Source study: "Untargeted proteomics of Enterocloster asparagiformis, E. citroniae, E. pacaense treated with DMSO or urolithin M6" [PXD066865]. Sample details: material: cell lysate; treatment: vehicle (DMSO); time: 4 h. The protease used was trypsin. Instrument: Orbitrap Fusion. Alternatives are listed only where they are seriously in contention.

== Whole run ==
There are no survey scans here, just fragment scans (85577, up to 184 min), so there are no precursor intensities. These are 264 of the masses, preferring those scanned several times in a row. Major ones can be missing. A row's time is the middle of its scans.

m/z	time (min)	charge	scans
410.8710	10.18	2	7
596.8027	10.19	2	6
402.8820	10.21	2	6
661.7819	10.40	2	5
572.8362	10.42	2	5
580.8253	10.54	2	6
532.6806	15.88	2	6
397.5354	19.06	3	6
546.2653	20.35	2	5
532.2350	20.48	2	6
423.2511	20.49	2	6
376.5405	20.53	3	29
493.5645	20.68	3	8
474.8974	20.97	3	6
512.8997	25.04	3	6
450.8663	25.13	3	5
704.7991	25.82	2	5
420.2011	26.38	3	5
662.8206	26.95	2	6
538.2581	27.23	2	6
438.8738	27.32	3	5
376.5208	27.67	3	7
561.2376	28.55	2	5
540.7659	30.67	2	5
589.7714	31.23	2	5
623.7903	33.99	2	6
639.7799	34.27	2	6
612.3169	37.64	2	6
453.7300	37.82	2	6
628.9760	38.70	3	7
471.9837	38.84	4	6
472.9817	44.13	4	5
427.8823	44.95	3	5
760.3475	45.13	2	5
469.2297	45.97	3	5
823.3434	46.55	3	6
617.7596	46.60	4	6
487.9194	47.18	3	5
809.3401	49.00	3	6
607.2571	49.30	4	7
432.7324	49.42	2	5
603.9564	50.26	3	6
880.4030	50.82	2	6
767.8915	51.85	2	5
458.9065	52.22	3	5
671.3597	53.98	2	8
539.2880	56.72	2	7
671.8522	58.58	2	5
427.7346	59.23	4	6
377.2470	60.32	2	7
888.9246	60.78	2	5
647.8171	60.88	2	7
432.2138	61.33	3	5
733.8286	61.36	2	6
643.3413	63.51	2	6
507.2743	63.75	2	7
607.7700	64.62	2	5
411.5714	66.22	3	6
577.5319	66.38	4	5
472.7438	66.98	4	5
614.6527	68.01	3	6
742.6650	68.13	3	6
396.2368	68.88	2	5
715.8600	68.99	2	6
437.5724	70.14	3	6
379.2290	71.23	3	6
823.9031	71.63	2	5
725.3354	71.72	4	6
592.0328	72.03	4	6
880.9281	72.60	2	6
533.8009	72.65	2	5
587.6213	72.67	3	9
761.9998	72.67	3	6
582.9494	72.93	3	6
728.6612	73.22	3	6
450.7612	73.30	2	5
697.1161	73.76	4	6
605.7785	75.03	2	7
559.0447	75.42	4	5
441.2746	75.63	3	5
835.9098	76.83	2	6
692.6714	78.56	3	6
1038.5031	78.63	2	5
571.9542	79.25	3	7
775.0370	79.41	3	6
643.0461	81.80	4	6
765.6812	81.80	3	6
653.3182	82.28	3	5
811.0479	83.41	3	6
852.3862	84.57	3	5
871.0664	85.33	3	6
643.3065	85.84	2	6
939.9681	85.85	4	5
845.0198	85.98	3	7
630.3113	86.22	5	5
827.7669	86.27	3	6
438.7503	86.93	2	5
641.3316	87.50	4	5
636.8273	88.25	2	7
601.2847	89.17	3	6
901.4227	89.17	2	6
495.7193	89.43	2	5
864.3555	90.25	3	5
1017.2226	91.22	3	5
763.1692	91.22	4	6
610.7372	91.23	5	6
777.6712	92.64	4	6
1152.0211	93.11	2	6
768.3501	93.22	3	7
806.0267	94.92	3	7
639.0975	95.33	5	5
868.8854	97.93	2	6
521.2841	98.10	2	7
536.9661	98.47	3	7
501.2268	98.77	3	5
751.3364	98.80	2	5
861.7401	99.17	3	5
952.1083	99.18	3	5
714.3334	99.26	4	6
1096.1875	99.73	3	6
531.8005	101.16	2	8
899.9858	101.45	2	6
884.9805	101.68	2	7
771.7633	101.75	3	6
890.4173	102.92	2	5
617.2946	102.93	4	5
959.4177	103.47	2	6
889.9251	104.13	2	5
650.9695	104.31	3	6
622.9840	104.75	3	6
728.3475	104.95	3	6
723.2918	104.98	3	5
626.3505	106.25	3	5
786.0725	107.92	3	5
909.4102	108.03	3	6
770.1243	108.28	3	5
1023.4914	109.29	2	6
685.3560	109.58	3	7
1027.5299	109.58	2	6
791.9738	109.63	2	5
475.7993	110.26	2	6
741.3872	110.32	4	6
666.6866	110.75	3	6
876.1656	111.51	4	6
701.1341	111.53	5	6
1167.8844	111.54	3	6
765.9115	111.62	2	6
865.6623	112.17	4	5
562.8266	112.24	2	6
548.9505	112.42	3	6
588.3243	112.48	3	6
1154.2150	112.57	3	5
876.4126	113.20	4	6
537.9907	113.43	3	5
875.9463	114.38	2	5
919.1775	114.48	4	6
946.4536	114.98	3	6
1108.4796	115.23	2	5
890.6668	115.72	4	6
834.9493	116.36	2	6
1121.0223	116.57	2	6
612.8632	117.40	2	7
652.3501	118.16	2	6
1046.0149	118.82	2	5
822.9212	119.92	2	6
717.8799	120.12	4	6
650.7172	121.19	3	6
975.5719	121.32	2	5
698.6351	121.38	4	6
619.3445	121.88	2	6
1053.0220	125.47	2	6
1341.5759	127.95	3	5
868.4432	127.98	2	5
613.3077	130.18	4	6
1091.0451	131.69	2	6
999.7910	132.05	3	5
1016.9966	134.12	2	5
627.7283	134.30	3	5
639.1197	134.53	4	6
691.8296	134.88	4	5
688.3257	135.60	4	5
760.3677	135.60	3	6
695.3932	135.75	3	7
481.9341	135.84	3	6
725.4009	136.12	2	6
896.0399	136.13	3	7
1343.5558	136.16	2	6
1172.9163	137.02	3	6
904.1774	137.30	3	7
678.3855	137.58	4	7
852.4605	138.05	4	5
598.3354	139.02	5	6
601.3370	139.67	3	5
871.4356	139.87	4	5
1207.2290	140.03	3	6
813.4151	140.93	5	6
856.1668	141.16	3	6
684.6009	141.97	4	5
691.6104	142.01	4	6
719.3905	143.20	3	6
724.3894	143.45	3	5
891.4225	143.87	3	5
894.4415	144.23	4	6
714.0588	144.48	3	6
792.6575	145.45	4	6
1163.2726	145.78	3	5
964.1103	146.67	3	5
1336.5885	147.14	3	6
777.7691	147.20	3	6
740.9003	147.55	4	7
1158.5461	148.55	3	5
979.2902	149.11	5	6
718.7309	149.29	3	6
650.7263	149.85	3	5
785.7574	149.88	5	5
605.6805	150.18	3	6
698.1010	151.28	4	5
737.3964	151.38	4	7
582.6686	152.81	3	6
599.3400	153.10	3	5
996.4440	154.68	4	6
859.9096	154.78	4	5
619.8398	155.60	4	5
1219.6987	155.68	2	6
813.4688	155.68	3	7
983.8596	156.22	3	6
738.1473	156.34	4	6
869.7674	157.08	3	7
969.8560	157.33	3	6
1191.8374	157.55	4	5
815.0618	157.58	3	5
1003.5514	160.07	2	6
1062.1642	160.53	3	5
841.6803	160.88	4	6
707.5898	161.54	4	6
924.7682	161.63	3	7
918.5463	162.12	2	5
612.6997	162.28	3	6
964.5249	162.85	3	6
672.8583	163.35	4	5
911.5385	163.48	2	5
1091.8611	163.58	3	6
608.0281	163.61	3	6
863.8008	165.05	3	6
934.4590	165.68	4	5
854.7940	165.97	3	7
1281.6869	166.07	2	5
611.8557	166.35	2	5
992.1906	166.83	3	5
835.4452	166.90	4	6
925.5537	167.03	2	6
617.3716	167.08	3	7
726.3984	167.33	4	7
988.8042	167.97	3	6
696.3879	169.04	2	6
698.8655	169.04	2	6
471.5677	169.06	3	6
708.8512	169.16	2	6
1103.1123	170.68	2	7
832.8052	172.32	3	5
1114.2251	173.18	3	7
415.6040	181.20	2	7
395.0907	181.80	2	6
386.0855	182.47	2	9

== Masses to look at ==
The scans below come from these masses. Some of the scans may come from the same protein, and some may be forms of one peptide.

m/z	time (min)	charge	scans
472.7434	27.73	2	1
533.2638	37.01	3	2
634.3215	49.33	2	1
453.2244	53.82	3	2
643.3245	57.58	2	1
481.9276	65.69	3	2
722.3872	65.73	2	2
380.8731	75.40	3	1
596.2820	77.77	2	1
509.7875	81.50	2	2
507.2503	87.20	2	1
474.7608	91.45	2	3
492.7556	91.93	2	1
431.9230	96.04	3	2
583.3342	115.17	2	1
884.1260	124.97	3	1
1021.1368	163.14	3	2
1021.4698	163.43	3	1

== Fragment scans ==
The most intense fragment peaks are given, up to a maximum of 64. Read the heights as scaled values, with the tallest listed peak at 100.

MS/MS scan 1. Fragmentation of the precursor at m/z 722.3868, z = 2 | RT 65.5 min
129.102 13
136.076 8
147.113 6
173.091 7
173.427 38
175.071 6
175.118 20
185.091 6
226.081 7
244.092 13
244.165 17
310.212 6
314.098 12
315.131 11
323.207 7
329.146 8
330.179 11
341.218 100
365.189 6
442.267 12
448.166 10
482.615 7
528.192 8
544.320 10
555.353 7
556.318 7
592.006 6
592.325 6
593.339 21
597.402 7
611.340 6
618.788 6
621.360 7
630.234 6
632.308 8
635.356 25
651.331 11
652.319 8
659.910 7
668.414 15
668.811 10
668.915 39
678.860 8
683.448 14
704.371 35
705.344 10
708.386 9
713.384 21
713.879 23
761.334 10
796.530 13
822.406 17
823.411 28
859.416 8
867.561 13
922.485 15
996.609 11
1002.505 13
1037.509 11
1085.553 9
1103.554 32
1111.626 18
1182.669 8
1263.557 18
Suggested sequence: SSSADEALKLTPPK (99%)
From: Large ribosomal subunit assembly factor BipA (typA, A0A3E2VGP6, Enterocloster citroniae)
Identified fragments:
ion	m/z
y1-H2O	129.102
y1	147.113
b2	175.071
b3-H2O	244.092
y2	244.165
b4-H2O	315.131
y3-H2O	323.207
y3	341.218
y4	442.267
b5	448.166
y5	555.353
y10^2	556.318
b7-H2O	630.234
y12^2	635.356
y13^2	678.860
y6	683.448
p-H2O^2	713.384
p-NH3^2	713.879
b8	761.334
y7	796.530
y8	867.561
y9	996.609
b10	1002.505
b11-H2O	1085.553
b11	1103.554
y10	1111.626
y11	1182.669

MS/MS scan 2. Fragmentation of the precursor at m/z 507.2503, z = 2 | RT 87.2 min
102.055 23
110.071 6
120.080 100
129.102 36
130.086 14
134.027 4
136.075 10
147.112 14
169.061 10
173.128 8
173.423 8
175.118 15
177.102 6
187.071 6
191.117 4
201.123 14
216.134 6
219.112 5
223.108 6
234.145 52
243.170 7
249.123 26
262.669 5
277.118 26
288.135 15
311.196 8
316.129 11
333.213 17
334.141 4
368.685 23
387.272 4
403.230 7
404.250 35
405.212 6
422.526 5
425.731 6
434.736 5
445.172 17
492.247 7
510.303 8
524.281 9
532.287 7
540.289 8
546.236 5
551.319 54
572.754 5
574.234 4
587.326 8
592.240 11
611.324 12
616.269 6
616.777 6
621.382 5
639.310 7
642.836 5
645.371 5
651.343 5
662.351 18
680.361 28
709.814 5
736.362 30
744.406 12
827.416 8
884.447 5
Suggested sequence: EGFEFAVSK (99%)
From: Large ribosomal subunit assembly factor BipA (typA, A0A3E2VGP6, Enterocloster citroniae)
Identified fragments:
ion	m/z
a1	102.055
imm(F)	120.080
y1-H2O	129.102
y1-NH3	130.086
y1	147.112
b2-H2O	169.061
b2	187.071
int FA-CO	191.117
y2-H2O	216.134
int FA	219.112
y2	234.145
int FE-CO	249.123
int FE	277.118
b3-H2O	316.129
y3	333.213
b3	334.141
y4	404.250
y7-H2O^2	405.212
b4-H2O	445.172
y5	551.319
b5-H2O	592.240
y6-H2O	662.351
y6	680.361
y8	884.447

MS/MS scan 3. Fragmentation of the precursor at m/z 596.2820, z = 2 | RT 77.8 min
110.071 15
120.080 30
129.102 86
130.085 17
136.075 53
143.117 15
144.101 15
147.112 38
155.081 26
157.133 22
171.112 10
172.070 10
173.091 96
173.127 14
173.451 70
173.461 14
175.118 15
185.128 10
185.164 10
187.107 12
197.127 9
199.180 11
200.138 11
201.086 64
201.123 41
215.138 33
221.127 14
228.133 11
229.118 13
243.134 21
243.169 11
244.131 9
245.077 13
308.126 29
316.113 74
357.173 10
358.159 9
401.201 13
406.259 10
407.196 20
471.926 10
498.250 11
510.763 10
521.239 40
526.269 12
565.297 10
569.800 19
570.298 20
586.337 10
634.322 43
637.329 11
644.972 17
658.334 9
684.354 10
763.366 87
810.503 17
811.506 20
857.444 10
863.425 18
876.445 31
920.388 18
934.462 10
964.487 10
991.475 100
Suggested sequence: AEDIEINVC[+58.0055]K (90%)
From: Large ribosomal subunit assembly factor BipA (typA, A0A3E2VGP6, Enterocloster citroniae)
Identified fragments:
ion	m/z
y1-H2O	129.102
y1-NH3	130.085
y1	147.112
a2	173.091
int IN-CO	200.138
b2	201.086
int DI-CO	201.123
int IE-CO	215.138
int IN	228.133
int DI	229.118
int IE	243.134
int ED	245.077
y2	308.126
b3	316.113
int EDI	358.159
y3	407.196
y4	521.239
y5	634.322
y6	763.366
y7	876.445
y8	991.475

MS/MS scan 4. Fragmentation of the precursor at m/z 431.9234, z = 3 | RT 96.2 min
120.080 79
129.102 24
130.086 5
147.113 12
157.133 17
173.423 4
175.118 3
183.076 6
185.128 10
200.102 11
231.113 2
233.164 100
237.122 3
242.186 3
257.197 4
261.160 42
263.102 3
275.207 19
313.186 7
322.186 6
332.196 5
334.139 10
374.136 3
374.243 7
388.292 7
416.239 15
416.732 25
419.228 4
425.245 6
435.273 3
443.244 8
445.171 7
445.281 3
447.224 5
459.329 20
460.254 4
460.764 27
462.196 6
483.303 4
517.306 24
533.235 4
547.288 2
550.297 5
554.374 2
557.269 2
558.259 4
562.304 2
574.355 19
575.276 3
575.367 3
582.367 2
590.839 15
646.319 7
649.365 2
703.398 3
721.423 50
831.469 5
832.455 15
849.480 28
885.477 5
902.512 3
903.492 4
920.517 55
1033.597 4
Suggested sequence: IFLAQFDAIKK (99%)
From: Cytidylate kinase (CLOSTASPAR_06068, C0D9W8, [Clostridium] asparagiforme)
Identified fragments:
ion	m/z
imm(F)	120.080
y1-H2O	129.102
y1-NH3	130.086
y1	147.113
int LA-CO	157.133
int LA	185.128
int AQ	200.102
a2	233.164
int IK	242.186
y2-H2O	257.197
b2	261.160
int FD	263.102
y2	275.207
int LAQ	313.186
int FLA	332.196
int FDA	334.139
b3	374.243
y3	388.292
y7-H2O^2	416.239
y7-NH3^2	416.732
y7^2	425.245
b4	445.281
int FDAI	447.224
y4	459.329
int FLAQ	460.254
y8^2	460.764
int AQFD	462.196
y9^2	517.306
y5	574.355
y10^2	590.839
y6	721.423
y7-H2O	831.469
y7-NH3	832.455
y7	849.480
y8-H2O	902.512
y8-NH3	903.492
y8	920.517
y9	1033.597

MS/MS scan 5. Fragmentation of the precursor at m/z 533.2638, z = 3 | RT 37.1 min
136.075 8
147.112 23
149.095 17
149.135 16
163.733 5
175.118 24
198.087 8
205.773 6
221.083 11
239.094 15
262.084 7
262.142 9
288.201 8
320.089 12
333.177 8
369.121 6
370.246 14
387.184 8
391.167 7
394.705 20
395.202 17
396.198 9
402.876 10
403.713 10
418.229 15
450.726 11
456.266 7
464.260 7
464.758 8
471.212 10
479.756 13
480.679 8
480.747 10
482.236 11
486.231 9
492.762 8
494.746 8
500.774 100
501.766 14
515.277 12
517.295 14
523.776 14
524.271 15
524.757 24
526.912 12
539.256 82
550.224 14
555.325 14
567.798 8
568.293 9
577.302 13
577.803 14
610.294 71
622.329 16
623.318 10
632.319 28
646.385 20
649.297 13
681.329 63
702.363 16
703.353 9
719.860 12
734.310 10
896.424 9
Suggested sequence: KGALQGM[+15.9949]SQAAGGYSR (99%)
From: Large ribosomal subunit assembly factor BipA (typA, A0A3E2VGP6, Enterocloster citroniae)
Identified fragments:
ion	m/z
imm(Y)	136.075
y1	175.118
b4	370.246
b8^2	395.202
y8-H2O^2	396.198
y4	482.236
b10-NH3^2	486.231
b10^2	494.746
y5	539.256
b6	555.325
y6	610.294
y7	681.329
b7	702.363
y9	896.424

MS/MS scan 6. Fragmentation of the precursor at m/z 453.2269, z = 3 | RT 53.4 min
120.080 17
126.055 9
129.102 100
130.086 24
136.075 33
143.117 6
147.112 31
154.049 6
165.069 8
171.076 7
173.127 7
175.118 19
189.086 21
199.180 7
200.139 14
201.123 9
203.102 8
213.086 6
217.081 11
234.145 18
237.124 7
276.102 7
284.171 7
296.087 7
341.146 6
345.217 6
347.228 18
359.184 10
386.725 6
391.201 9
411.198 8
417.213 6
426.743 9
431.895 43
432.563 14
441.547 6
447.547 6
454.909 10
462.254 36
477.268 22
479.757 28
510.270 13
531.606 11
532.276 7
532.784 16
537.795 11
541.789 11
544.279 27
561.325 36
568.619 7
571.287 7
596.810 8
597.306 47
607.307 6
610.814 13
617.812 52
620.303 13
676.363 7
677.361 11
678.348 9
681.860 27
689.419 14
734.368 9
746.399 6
Suggested sequence: M[+15.9949]QETYKVDLSK (99%)
From: Cytidylate kinase (CLOSTASPAR_06068, C0D9W8, [Clostridium] asparagiforme)
Identified fragments:
ion	m/z
y1-H2O	129.102
y1-NH3	130.086
imm(Y)	136.075
y1	147.112
y2	234.145
b2	276.102
b3-CH4SO	341.146
y6^2	345.217
y3	347.228
y7^2	426.743
p-CH4SO^3	431.895
p-NH3^3	447.547
y4	462.254
y8^2	477.268
y9-H2O^2	532.784
y9^2	541.789
y5	561.325
y10-H2O^2	596.810
y10-NH3^2	597.306
y6	689.419

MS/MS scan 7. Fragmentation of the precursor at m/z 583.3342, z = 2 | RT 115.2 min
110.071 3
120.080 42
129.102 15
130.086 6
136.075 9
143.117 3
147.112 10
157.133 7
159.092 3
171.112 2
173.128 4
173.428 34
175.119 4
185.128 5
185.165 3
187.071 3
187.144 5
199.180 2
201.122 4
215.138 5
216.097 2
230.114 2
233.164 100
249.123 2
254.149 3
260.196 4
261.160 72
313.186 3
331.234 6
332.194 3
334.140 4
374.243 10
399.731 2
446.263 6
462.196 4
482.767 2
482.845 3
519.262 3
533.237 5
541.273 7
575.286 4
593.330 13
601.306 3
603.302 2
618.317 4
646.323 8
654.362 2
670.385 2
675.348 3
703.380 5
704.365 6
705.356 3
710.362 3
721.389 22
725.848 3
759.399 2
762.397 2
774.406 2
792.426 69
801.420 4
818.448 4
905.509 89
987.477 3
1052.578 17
Relative to scan 4, this peptide measures about 128.09 Da lighter. The peaks in common include scan 4's b2, b3 and y1. Moved by the same mass: that scan's y3 to 260.196 (y2 here), y4 to 331.234 (y3 here), y5 to 446.263 (y4 here), y6 to 593.330 (y5 here), y7 to 721.389 (y6 here).
Suggested sequence: IFLAQFDAIK (99%)
From: Cytidylate kinase (CLOSTASPAR_06068, C0D9W8, [Clostridium] asparagiforme)
Identified fragments:
ion	m/z
imm(F)	120.080
y1-H2O	129.102
y1-NH3	130.086
y1	147.112
int LA-CO	157.133
int LA	185.128
int DA	187.071
a2	233.164
y2	260.196
b2	261.160
int LAQ	313.186
y3	331.234
int FLA	332.194
int FDA	334.140
b3	374.243
y4	446.263
int AQFD	462.196
y5	593.330
b6-NH3	703.380
y6-NH3	704.365
y6	721.389
y7	792.426
y8	905.509
y9	1052.578

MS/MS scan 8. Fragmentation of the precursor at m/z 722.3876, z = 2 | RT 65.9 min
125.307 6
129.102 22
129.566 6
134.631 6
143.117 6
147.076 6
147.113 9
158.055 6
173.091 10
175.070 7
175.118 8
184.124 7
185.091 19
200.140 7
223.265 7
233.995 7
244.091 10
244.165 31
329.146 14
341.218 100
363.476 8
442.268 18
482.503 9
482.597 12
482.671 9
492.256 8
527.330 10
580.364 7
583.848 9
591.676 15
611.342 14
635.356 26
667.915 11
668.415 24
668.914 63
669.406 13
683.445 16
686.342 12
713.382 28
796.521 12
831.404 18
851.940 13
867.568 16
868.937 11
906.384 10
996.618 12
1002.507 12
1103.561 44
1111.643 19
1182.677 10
Same precursor as scan 1 and at about the same time. Shared peaks include scan 1's y4, y6, y7, y8, y9, y10, y11 and y12^2.
Suggested sequence: SSSADEALKLTPPK (99%)
From: Large ribosomal subunit assembly factor BipA (typA, A0A3E2VGP6, Enterocloster citroniae)
Identified fragments:
ion	m/z
y1-H2O	129.102
a2	147.076
y1	147.113
b2	175.070
b3-H2O	244.091
y2	244.165
y3	341.218
y4	442.268
y12^2	635.356
y6	683.445
p-H2O^2	713.382
y7	796.521
y8	867.568
y9	996.618
b10	1002.507
b11	1103.561
y10	1111.643
y11	1182.677

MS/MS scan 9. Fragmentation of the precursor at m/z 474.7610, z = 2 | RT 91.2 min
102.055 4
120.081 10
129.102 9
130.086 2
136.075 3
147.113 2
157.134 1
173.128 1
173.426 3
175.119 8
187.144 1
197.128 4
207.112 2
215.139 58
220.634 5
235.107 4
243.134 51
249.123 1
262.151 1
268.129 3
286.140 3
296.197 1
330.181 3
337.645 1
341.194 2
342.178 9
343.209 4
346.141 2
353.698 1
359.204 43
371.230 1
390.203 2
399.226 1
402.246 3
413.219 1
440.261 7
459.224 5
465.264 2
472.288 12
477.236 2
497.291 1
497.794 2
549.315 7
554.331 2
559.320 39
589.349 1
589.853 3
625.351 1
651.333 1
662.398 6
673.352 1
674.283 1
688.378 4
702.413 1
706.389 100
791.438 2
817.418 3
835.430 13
Suggested sequence: LEFSIPSR (99%)
From: Large ribosomal subunit assembly factor BipA (typA, A0A3E2VGP6, Enterocloster citroniae)
Identified fragments:
ion	m/z
imm(E)	102.055
imm(F)	120.081
y1	175.119
int FS-CO	207.112
a2	215.139
int FS	235.107
b2	243.134
y2	262.151
y3-H2O	341.194
y3-NH3	342.178
y6^2	353.698
y3	359.204
b3	390.203
b4-H2O	459.224
y4	472.288
b4	477.236
y5	559.320
y6-H2O	688.378
y6	706.389
y7-H2O	817.418
y7	835.430

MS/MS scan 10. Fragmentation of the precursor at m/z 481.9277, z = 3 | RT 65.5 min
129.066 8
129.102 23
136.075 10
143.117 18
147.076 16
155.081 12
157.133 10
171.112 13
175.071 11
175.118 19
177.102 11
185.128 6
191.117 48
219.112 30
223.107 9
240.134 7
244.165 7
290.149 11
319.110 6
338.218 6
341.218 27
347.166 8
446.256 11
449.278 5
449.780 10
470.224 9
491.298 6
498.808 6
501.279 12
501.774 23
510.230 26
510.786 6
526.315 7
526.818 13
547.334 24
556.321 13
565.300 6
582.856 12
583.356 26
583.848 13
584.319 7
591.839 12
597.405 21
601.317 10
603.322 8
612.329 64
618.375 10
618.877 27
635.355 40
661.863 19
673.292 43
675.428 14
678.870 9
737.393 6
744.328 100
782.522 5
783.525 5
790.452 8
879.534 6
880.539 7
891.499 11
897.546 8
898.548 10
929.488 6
The same neutral mass as scan 8, in a different charge state and at about the same time. Shared peaks include scan 8's b2, y2, y3 and y12^2.
Suggested sequence: SSSADEALKLTPPK (99%)
From: Large ribosomal subunit assembly factor BipA (typA, A0A3E2VGP6, Enterocloster citroniae)
Identified fragments:
ion	m/z
y1-H2O	129.102
a2	147.076
y3^2	171.112
b2	175.071
y2	244.165
y3	341.218
y9^2	498.808
y10^2	556.321
y11^2	591.839
y12^2	635.355
y13^2	678.870
Probably mixed in: EKETIVGFQTDKPFKR (4+), giving y1 175.118, y4 547.334, b5 601.317, y5 675.428, y6 790.452, y7 891.499

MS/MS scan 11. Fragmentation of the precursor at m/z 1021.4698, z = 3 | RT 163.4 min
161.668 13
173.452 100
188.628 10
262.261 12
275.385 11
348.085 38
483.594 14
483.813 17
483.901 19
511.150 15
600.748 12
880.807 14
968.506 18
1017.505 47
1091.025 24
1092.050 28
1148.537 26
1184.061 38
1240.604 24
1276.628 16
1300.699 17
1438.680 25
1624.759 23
Suggested sequence: C[+58.0055]ADYALADFPNVVSVFIC[+58.0055]GDENDKLAR at M+1 (90%)
From: Cytidylate kinase (CLOSTASPAR_06068, C0D9W8, [Clostridium] asparagiforme)
Identified fragments:
ion	m/z
b3	348.085
b4	511.150
y9	1017.505
y19^2	1091.025
y20^2	1148.537
y21^2	1184.061
y22^2	1240.604
y12	1438.680
y14	1624.759

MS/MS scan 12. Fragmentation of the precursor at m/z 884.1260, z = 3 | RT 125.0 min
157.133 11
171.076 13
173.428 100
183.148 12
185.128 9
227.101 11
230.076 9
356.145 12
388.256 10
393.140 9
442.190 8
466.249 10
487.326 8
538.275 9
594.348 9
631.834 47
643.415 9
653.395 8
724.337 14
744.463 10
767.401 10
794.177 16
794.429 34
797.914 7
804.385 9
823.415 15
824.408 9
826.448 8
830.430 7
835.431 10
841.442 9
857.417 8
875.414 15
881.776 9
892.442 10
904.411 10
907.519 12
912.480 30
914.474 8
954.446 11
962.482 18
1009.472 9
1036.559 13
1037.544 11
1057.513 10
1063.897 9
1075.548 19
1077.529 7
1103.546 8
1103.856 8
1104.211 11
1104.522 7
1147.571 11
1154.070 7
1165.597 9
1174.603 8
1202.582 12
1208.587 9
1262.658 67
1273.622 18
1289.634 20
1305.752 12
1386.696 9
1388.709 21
Suggested sequence: KLEPMELAYVDVPEEYTGVVIQK (99%)
From: Large ribosomal subunit assembly factor BipA (typA, A0A3E2VGP6, Enterocloster citroniae)
Identified fragments:
ion	m/z
int PEE	356.145
y3	388.256
y4	487.326
b9^2	538.275
y11^2	631.834
y6	643.415
y7	744.463
b7-NH3	824.408
b7	841.442
y8	907.519
b8	912.480
y9	1036.559
b9	1075.548
y10	1165.597
b10	1174.603
y11	1262.658
b11	1289.634
b12	1388.709

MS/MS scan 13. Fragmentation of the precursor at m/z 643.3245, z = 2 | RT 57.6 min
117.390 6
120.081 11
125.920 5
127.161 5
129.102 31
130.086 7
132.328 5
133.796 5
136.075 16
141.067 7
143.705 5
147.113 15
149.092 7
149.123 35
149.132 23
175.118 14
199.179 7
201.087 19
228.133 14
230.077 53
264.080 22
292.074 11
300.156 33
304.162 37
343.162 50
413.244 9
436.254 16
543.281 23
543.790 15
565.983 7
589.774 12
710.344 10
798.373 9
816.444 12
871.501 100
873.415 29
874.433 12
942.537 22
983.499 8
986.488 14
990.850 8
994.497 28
Suggested sequence: AEVLYKYDER (99%)
From: Large ribosomal subunit assembly factor BipA (typA, A0A3E2VGP6, Enterocloster citroniae)
Identified fragments:
ion	m/z
imm(Y)	136.075
y1	175.118
b2	201.087
b3	300.156
y2	304.162
b4	413.244
y8^2	543.281
y5	710.344
y6	873.415
y7	986.488

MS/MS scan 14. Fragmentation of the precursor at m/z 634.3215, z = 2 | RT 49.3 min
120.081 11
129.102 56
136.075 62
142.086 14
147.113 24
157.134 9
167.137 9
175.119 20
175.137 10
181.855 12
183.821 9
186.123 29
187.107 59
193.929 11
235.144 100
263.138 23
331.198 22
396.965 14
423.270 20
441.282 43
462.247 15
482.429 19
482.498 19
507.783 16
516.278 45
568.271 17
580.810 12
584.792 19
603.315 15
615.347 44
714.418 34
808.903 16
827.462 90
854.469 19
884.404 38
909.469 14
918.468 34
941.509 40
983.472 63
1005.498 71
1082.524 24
Suggested sequence: VYSGM[+15.9949]VVGQSPK (99%)
From: a variant or close relative of Large ribosomal subunit assembly factor BipA (typA, A0A3E2VGP6, Enterocloster citroniae)
Identified fragments:
ion	m/z
y1-H2O	129.102
imm(Y)	136.075
y1	147.113
a2	235.144
b2	263.138
y3	331.198
y5	516.278
y11^2	584.792
y6	615.347
y7	714.418
y9-CH4SO	854.469
y9	918.468
y10-CH4SO	941.509
y10	1005.498

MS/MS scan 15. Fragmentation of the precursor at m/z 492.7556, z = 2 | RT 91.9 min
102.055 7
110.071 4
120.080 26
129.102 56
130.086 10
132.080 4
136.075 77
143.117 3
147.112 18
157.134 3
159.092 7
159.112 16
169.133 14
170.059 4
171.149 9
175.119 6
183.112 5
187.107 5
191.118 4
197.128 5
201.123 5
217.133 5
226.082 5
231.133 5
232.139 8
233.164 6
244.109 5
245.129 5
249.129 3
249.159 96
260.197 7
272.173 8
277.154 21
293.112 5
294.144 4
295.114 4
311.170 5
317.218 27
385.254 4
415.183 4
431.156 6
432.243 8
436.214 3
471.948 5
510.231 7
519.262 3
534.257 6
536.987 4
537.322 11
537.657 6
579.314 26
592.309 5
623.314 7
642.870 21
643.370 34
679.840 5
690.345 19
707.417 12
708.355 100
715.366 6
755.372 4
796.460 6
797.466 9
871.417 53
Suggested sequence: LYEFDGLK (99%)
From: Large ribosomal subunit assembly factor BipA (typA, A0A3E2VGP6, Enterocloster citroniae)
Identified fragments:
ion	m/z
imm(E)	102.055
imm(F)	120.080
y1-H2O	129.102
y1-NH3	130.086
imm(Y)	136.075
y1	147.112
a2	249.159
y2	260.197
b2	277.154
int YE	293.112
y3	317.218
y4	432.243
y7^2	436.214
y5	579.314
y6-H2O	690.345
y6	708.355
y7	871.417

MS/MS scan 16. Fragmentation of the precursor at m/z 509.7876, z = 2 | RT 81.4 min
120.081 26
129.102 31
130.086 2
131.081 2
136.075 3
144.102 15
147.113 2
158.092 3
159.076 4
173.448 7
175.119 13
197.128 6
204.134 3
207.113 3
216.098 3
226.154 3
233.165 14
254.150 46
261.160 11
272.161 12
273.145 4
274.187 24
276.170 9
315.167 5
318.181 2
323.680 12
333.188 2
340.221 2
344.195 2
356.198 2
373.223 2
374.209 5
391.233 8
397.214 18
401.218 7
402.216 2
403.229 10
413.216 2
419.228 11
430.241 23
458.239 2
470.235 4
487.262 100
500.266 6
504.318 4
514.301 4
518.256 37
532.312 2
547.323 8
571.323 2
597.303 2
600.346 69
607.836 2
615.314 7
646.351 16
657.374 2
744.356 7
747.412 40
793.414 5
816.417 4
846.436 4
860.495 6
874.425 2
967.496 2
Suggested sequence: GTLFIGPGTR (99%)
From: Large ribosomal subunit assembly factor BipA (typA, A0A3E2VGP6, Enterocloster citroniae)
Identified fragments:
ion	m/z
imm(F)	120.081
a2	131.081
y1-NH3	158.092
b2	159.076
y1	175.119
int LF-CO	233.165
b3-H2O	254.150
int LF	261.160
b3	272.161
y2	276.170
int FIG	318.181
y3	333.188
y7^2	374.209
a4	391.233
b4-H2O	401.218
y4-NH3	413.216
b4	419.228
y4	430.241
y5-NH3	470.235
y5	487.262
a5	504.318
b5-H2O	514.301
b5	532.312
b6-H2O	571.323
y6	600.346
y7	747.412
y8	860.495

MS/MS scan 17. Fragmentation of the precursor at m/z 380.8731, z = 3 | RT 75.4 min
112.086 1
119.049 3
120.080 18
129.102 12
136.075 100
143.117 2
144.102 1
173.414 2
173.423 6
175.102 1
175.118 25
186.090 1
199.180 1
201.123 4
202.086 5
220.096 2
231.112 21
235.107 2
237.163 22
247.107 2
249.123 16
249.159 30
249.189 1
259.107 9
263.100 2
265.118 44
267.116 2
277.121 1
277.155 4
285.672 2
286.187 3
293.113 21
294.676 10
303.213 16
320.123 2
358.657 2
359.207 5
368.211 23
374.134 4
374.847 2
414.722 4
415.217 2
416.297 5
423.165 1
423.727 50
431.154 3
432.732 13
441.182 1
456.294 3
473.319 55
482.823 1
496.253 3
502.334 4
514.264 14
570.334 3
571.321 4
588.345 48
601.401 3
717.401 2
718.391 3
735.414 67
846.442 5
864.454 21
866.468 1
Compared with scan 15, this peptide measures about 156.10 Da heavier. Shared peaks include that scan's b2. Shifted by that mass: that scan's y1 to 303.213 (y2 here), y2 to 416.297 (y3 here), y3 to 473.319 (y4 here), y4 to 588.345 (y5 here), y5 to 735.414 (y6 here).
Suggested sequence: LYEFDGLKR (99%)
From: Large ribosomal subunit assembly factor BipA (typA, A0A3E2VGP6, Enterocloster citroniae)
Identified fragments:
ion	m/z
imm(R-NH3)	112.086
imm(F)	120.080
imm(Y)	136.075
y1	175.118
int FD-CO	235.107
y4^2	237.163
a2	249.159
int FD	263.100
int YE-CO	265.118
b2	277.155
y5-H2O^2	285.672
y2-NH3	286.187
int YE	293.113
y5^2	294.676
y2	303.213
int FDG	320.123
y6-H2O^2	359.207
y6^2	368.211
y3	416.297
y7-H2O^2	423.727
y7^2	432.732
y4-NH3	456.294
y4	473.319
y8^2	514.264
y5-H2O	570.334
y5-NH3	571.321
y5	588.345
y6-H2O	717.401
y6-NH3	718.391
y6	735.414
y7-H2O	846.442
y7	864.454

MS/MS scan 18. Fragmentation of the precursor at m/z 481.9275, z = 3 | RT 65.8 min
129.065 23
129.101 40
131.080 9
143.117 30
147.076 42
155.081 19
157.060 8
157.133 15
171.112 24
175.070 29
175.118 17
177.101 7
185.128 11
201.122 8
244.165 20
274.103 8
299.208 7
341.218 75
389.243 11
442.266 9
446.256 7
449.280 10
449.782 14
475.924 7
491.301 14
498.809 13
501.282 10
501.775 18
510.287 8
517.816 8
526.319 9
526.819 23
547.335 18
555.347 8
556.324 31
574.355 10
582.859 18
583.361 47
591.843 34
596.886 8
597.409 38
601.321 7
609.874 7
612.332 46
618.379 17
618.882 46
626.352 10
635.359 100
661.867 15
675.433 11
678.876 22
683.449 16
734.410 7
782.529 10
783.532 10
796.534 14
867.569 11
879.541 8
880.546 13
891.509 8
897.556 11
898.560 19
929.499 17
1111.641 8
Same neutral mass as scan 8, in a different charge state and at about the same time. Shared peaks include that scan's y2, y3, y4, y6, y7, y8, y10 and y12^2.
Suggested sequence: SSSADEALKLTPPK (99%)
From: Large ribosomal subunit assembly factor BipA (typA, A0A3E2VGP6, Enterocloster citroniae)
Identified fragments:
ion	m/z
y1-H2O	129.101
a2	147.076
b2-H2O	157.060
int AL-CO	157.133
y3^2	171.112
b2	175.070
int AL	185.128
y2	244.165
int SAD	274.103
y3	341.218
y4	442.266
p-H2O^3	475.924
y9^2	498.809
y5	555.347
y10^2	556.324
y11^2	591.843
y12-H2O^2	626.352
y12^2	635.359
y13^2	678.876
y6	683.449
y7	796.534
y8	867.569
y10	1111.641
Probably mixed in: EKETIVGFQTDKPFKR (4+), giving y1 175.118, y4 547.335, b5 601.321, y5 675.433, y7 891.509

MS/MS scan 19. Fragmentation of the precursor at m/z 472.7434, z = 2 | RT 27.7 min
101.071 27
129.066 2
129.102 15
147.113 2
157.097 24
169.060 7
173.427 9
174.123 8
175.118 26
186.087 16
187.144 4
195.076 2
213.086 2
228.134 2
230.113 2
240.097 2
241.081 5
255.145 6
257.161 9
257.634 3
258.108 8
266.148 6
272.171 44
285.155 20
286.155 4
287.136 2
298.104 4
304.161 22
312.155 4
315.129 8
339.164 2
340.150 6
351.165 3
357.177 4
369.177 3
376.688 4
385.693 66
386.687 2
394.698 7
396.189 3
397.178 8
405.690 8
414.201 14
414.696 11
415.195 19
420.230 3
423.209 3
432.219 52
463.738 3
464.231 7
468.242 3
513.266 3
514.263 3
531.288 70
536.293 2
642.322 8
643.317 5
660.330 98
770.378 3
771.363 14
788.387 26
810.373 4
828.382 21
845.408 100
Suggested sequence: VGQEVQER (99%)
From: Large ribosomal subunit assembly factor BipA (typA, A0A3E2VGP6, Enterocloster citroniae)
Identified fragments:
ion	m/z
imm(Q)	101.071
a2	129.102
b2	157.097
y1	175.118
int GQ	186.087
int VQ	228.134
int QE-CO	230.113
int QE-H2O	240.097
a3	257.161
y4-NH3^2	257.634
int QE	258.108
y4^2	266.148
b3	285.155
y2-NH3	287.136
y2	304.161
int GQE	315.129
int QEV-H2O	339.164
int QEV	357.177
y6-H2O^2	385.693
y6^2	394.698
b4-H2O	396.189
b4	414.201
y7-NH3^2	414.696
y3-NH3	415.195
y7^2	423.209
y3	432.219
p-H2O^2	463.738
p-NH3^2	464.231
b5	513.266
y4-NH3	514.263
y4	531.288
y5-H2O	642.322
y5	660.330
y6-NH3	771.363
y6	788.387
y7-NH3	828.382
y7	845.408

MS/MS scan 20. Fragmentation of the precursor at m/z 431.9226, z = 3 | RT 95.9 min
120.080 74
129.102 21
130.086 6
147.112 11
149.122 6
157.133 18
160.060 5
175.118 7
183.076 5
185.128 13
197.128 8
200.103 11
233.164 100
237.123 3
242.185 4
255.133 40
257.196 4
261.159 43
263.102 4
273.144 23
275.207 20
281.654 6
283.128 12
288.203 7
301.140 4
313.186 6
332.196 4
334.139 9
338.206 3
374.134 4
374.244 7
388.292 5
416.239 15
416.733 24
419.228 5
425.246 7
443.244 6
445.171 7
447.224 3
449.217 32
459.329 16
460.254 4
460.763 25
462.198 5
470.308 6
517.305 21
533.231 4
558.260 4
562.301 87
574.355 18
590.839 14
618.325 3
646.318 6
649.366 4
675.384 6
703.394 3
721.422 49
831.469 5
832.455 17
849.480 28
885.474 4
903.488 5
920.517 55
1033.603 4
The same precursor as scan 4 and at about the same time. The peaks in common include that scan's y6, y7, y7^2, y8, y8^2, y9, y9^2 and y10^2.
Suggested sequence: IFLAQFDAIKK (99%)
From: Cytidylate kinase (CLOSTASPAR_06068, C0D9W8, [Clostridium] asparagiforme)
Identified fragments:
ion	m/z
imm(F)	120.080
y1-H2O	129.102
y1-NH3	130.086
y1	147.112
int LA-CO	157.133
int LA	185.128
int AQ	200.103
a2	233.164
int IK	242.185
y2-H2O	257.196
b2	261.159
int FD	263.102
y2	275.207
int LAQ	313.186
int FLA	332.196
int FDA	334.139
b3	374.244
y3	388.292
y7-H2O^2	416.239
y7-NH3^2	416.733
y7^2	425.246
int FDAI	447.224
y4	459.329
int FLAQ	460.254
y8^2	460.763
int AQFD	462.198
y9^2	517.305
y5	574.355
y10^2	590.839
y6	721.422
y7-H2O	831.469
y7-NH3	832.455
y7	849.480
y8-NH3	903.488
y8	920.517
y9	1033.603

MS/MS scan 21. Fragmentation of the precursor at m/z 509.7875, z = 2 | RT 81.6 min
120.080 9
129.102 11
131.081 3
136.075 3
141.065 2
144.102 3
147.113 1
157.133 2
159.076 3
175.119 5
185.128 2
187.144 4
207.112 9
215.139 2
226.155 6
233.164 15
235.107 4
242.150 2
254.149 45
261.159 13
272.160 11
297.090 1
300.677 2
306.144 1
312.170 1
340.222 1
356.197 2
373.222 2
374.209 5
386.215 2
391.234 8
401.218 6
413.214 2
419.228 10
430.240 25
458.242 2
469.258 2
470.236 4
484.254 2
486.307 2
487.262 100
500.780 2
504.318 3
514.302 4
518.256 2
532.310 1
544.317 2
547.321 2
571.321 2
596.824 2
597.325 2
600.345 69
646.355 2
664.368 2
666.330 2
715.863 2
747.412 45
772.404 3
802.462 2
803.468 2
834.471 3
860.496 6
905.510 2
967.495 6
Same precursor as scan 16 and at about the same time. Recurring here: that scan's b5, y1, y4, y5, y6, y7, y7^2 and y8.
Suggested sequence: GTLFIGPGTR (99%)
From: Large ribosomal subunit assembly factor BipA (typA, A0A3E2VGP6, Enterocloster citroniae)
Identified fragments:
ion	m/z
imm(F)	120.080
a2	131.081
b2-H2O	141.065
b2	159.076
y1	175.119
int TL-CO	187.144
int TL	215.139
int LF-CO	233.164
b3-H2O	254.149
int LF	261.159
b3	272.160
y6^2	300.677
y7^2	374.209
a4	391.234
b4-H2O	401.218
y4-NH3	413.214
b4	419.228
y4	430.240
y5-NH3	470.236
y5	487.262
p-H2O^2	500.780
a5	504.318
b5-H2O	514.302
b5	532.310
b6-H2O	571.321
y6	600.345
y7	747.412
y8	860.496

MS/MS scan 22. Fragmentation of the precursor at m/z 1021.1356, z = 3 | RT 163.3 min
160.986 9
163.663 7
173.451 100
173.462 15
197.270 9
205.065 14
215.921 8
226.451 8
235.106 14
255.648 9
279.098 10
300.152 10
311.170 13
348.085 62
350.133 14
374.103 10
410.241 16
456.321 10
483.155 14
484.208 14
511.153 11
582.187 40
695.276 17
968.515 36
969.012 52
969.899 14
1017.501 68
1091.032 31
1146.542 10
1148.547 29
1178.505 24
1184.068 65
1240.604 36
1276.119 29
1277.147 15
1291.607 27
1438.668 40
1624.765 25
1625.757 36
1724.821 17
Suggested sequence: C[+58.0055]ADYALADFPNVVSVFIC[+58.0055]GDENDKLAR (90%)
From: Cytidylate kinase (CLOSTASPAR_06068, C0D9W8, [Clostridium] asparagiforme)
Identified fragments:
ion	m/z
a2	205.065
int YA	235.106
int DY	279.098
int PNV	311.170
b3	348.085
int ADY	350.133
int PNVV	410.241
a4	483.155
b4	511.153
b5	582.187
b6	695.276
y9	1017.501
y19^2	1091.032
y20^2	1148.547
y10	1178.505
y21^2	1184.068
y22^2	1240.604
y23^2	1276.119
y11	1291.607
y12	1438.668
y14	1624.765
y14 iso1	1625.757

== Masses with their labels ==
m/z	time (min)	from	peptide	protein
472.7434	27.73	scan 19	VGQEVQER	typA
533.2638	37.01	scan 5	KGALQGM[+15.9949]SQAAGGYSR	typA
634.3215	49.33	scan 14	VYSGM[+15.9949]VVGQSPK	a variant or close relative of typA
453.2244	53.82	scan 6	M[+15.9949]QETYKVDLSK	Cytidylate kinase (C0D9W8)
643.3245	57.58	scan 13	AEVLYKYDER	typA
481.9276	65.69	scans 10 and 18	SSSADEALKLTPPK	typA
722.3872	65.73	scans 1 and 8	SSSADEALKLTPPK	typA
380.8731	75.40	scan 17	LYEFDGLKR	typA
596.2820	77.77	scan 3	AEDIEINVC[+58.0055]K	typA
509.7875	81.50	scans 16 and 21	GTLFIGPGTR	typA
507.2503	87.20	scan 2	EGFEFAVSK	typA
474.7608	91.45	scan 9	LEFSIPSR	typA
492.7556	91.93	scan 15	LYEFDGLK	typA
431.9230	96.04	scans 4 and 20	IFLAQFDAIKK	Cytidylate kinase (C0D9W8)
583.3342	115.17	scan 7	IFLAQFDAIK	Cytidylate kinase (C0D9W8)
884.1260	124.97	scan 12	KLEPMELAYVDVPEEYTGVVIQK	typA
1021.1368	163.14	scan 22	C[+58.0055]ADYALADFPNVVSVFIC[+58.0055]GDENDKLAR	Cytidylate kinase (C0D9W8)
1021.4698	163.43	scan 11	C[+58.0055]ADYALADFPNVVSVFIC[+58.0055]GDENDKLAR at M+1	Cytidylate kinase (C0D9W8)

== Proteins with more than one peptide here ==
- Scans 1, 2, 3, 5, 8, 9, 10, 12, 13, 14, 15, 16, 17, 18, 19 and 21: 12 peptides of Large ribosomal subunit assembly factor BipA (typA, A0A3E2VGP6, Enterocloster citroniae) or of its close relatives.
- Scans 4, 6, 7, 11, 20 and 22: 4 peptides of Cytidylate kinase (CLOSTASPAR_06068, C0D9W8, [Clostridium] asparagiforme). These scans cover residues 90-100 and 113-150 of its 214 residues.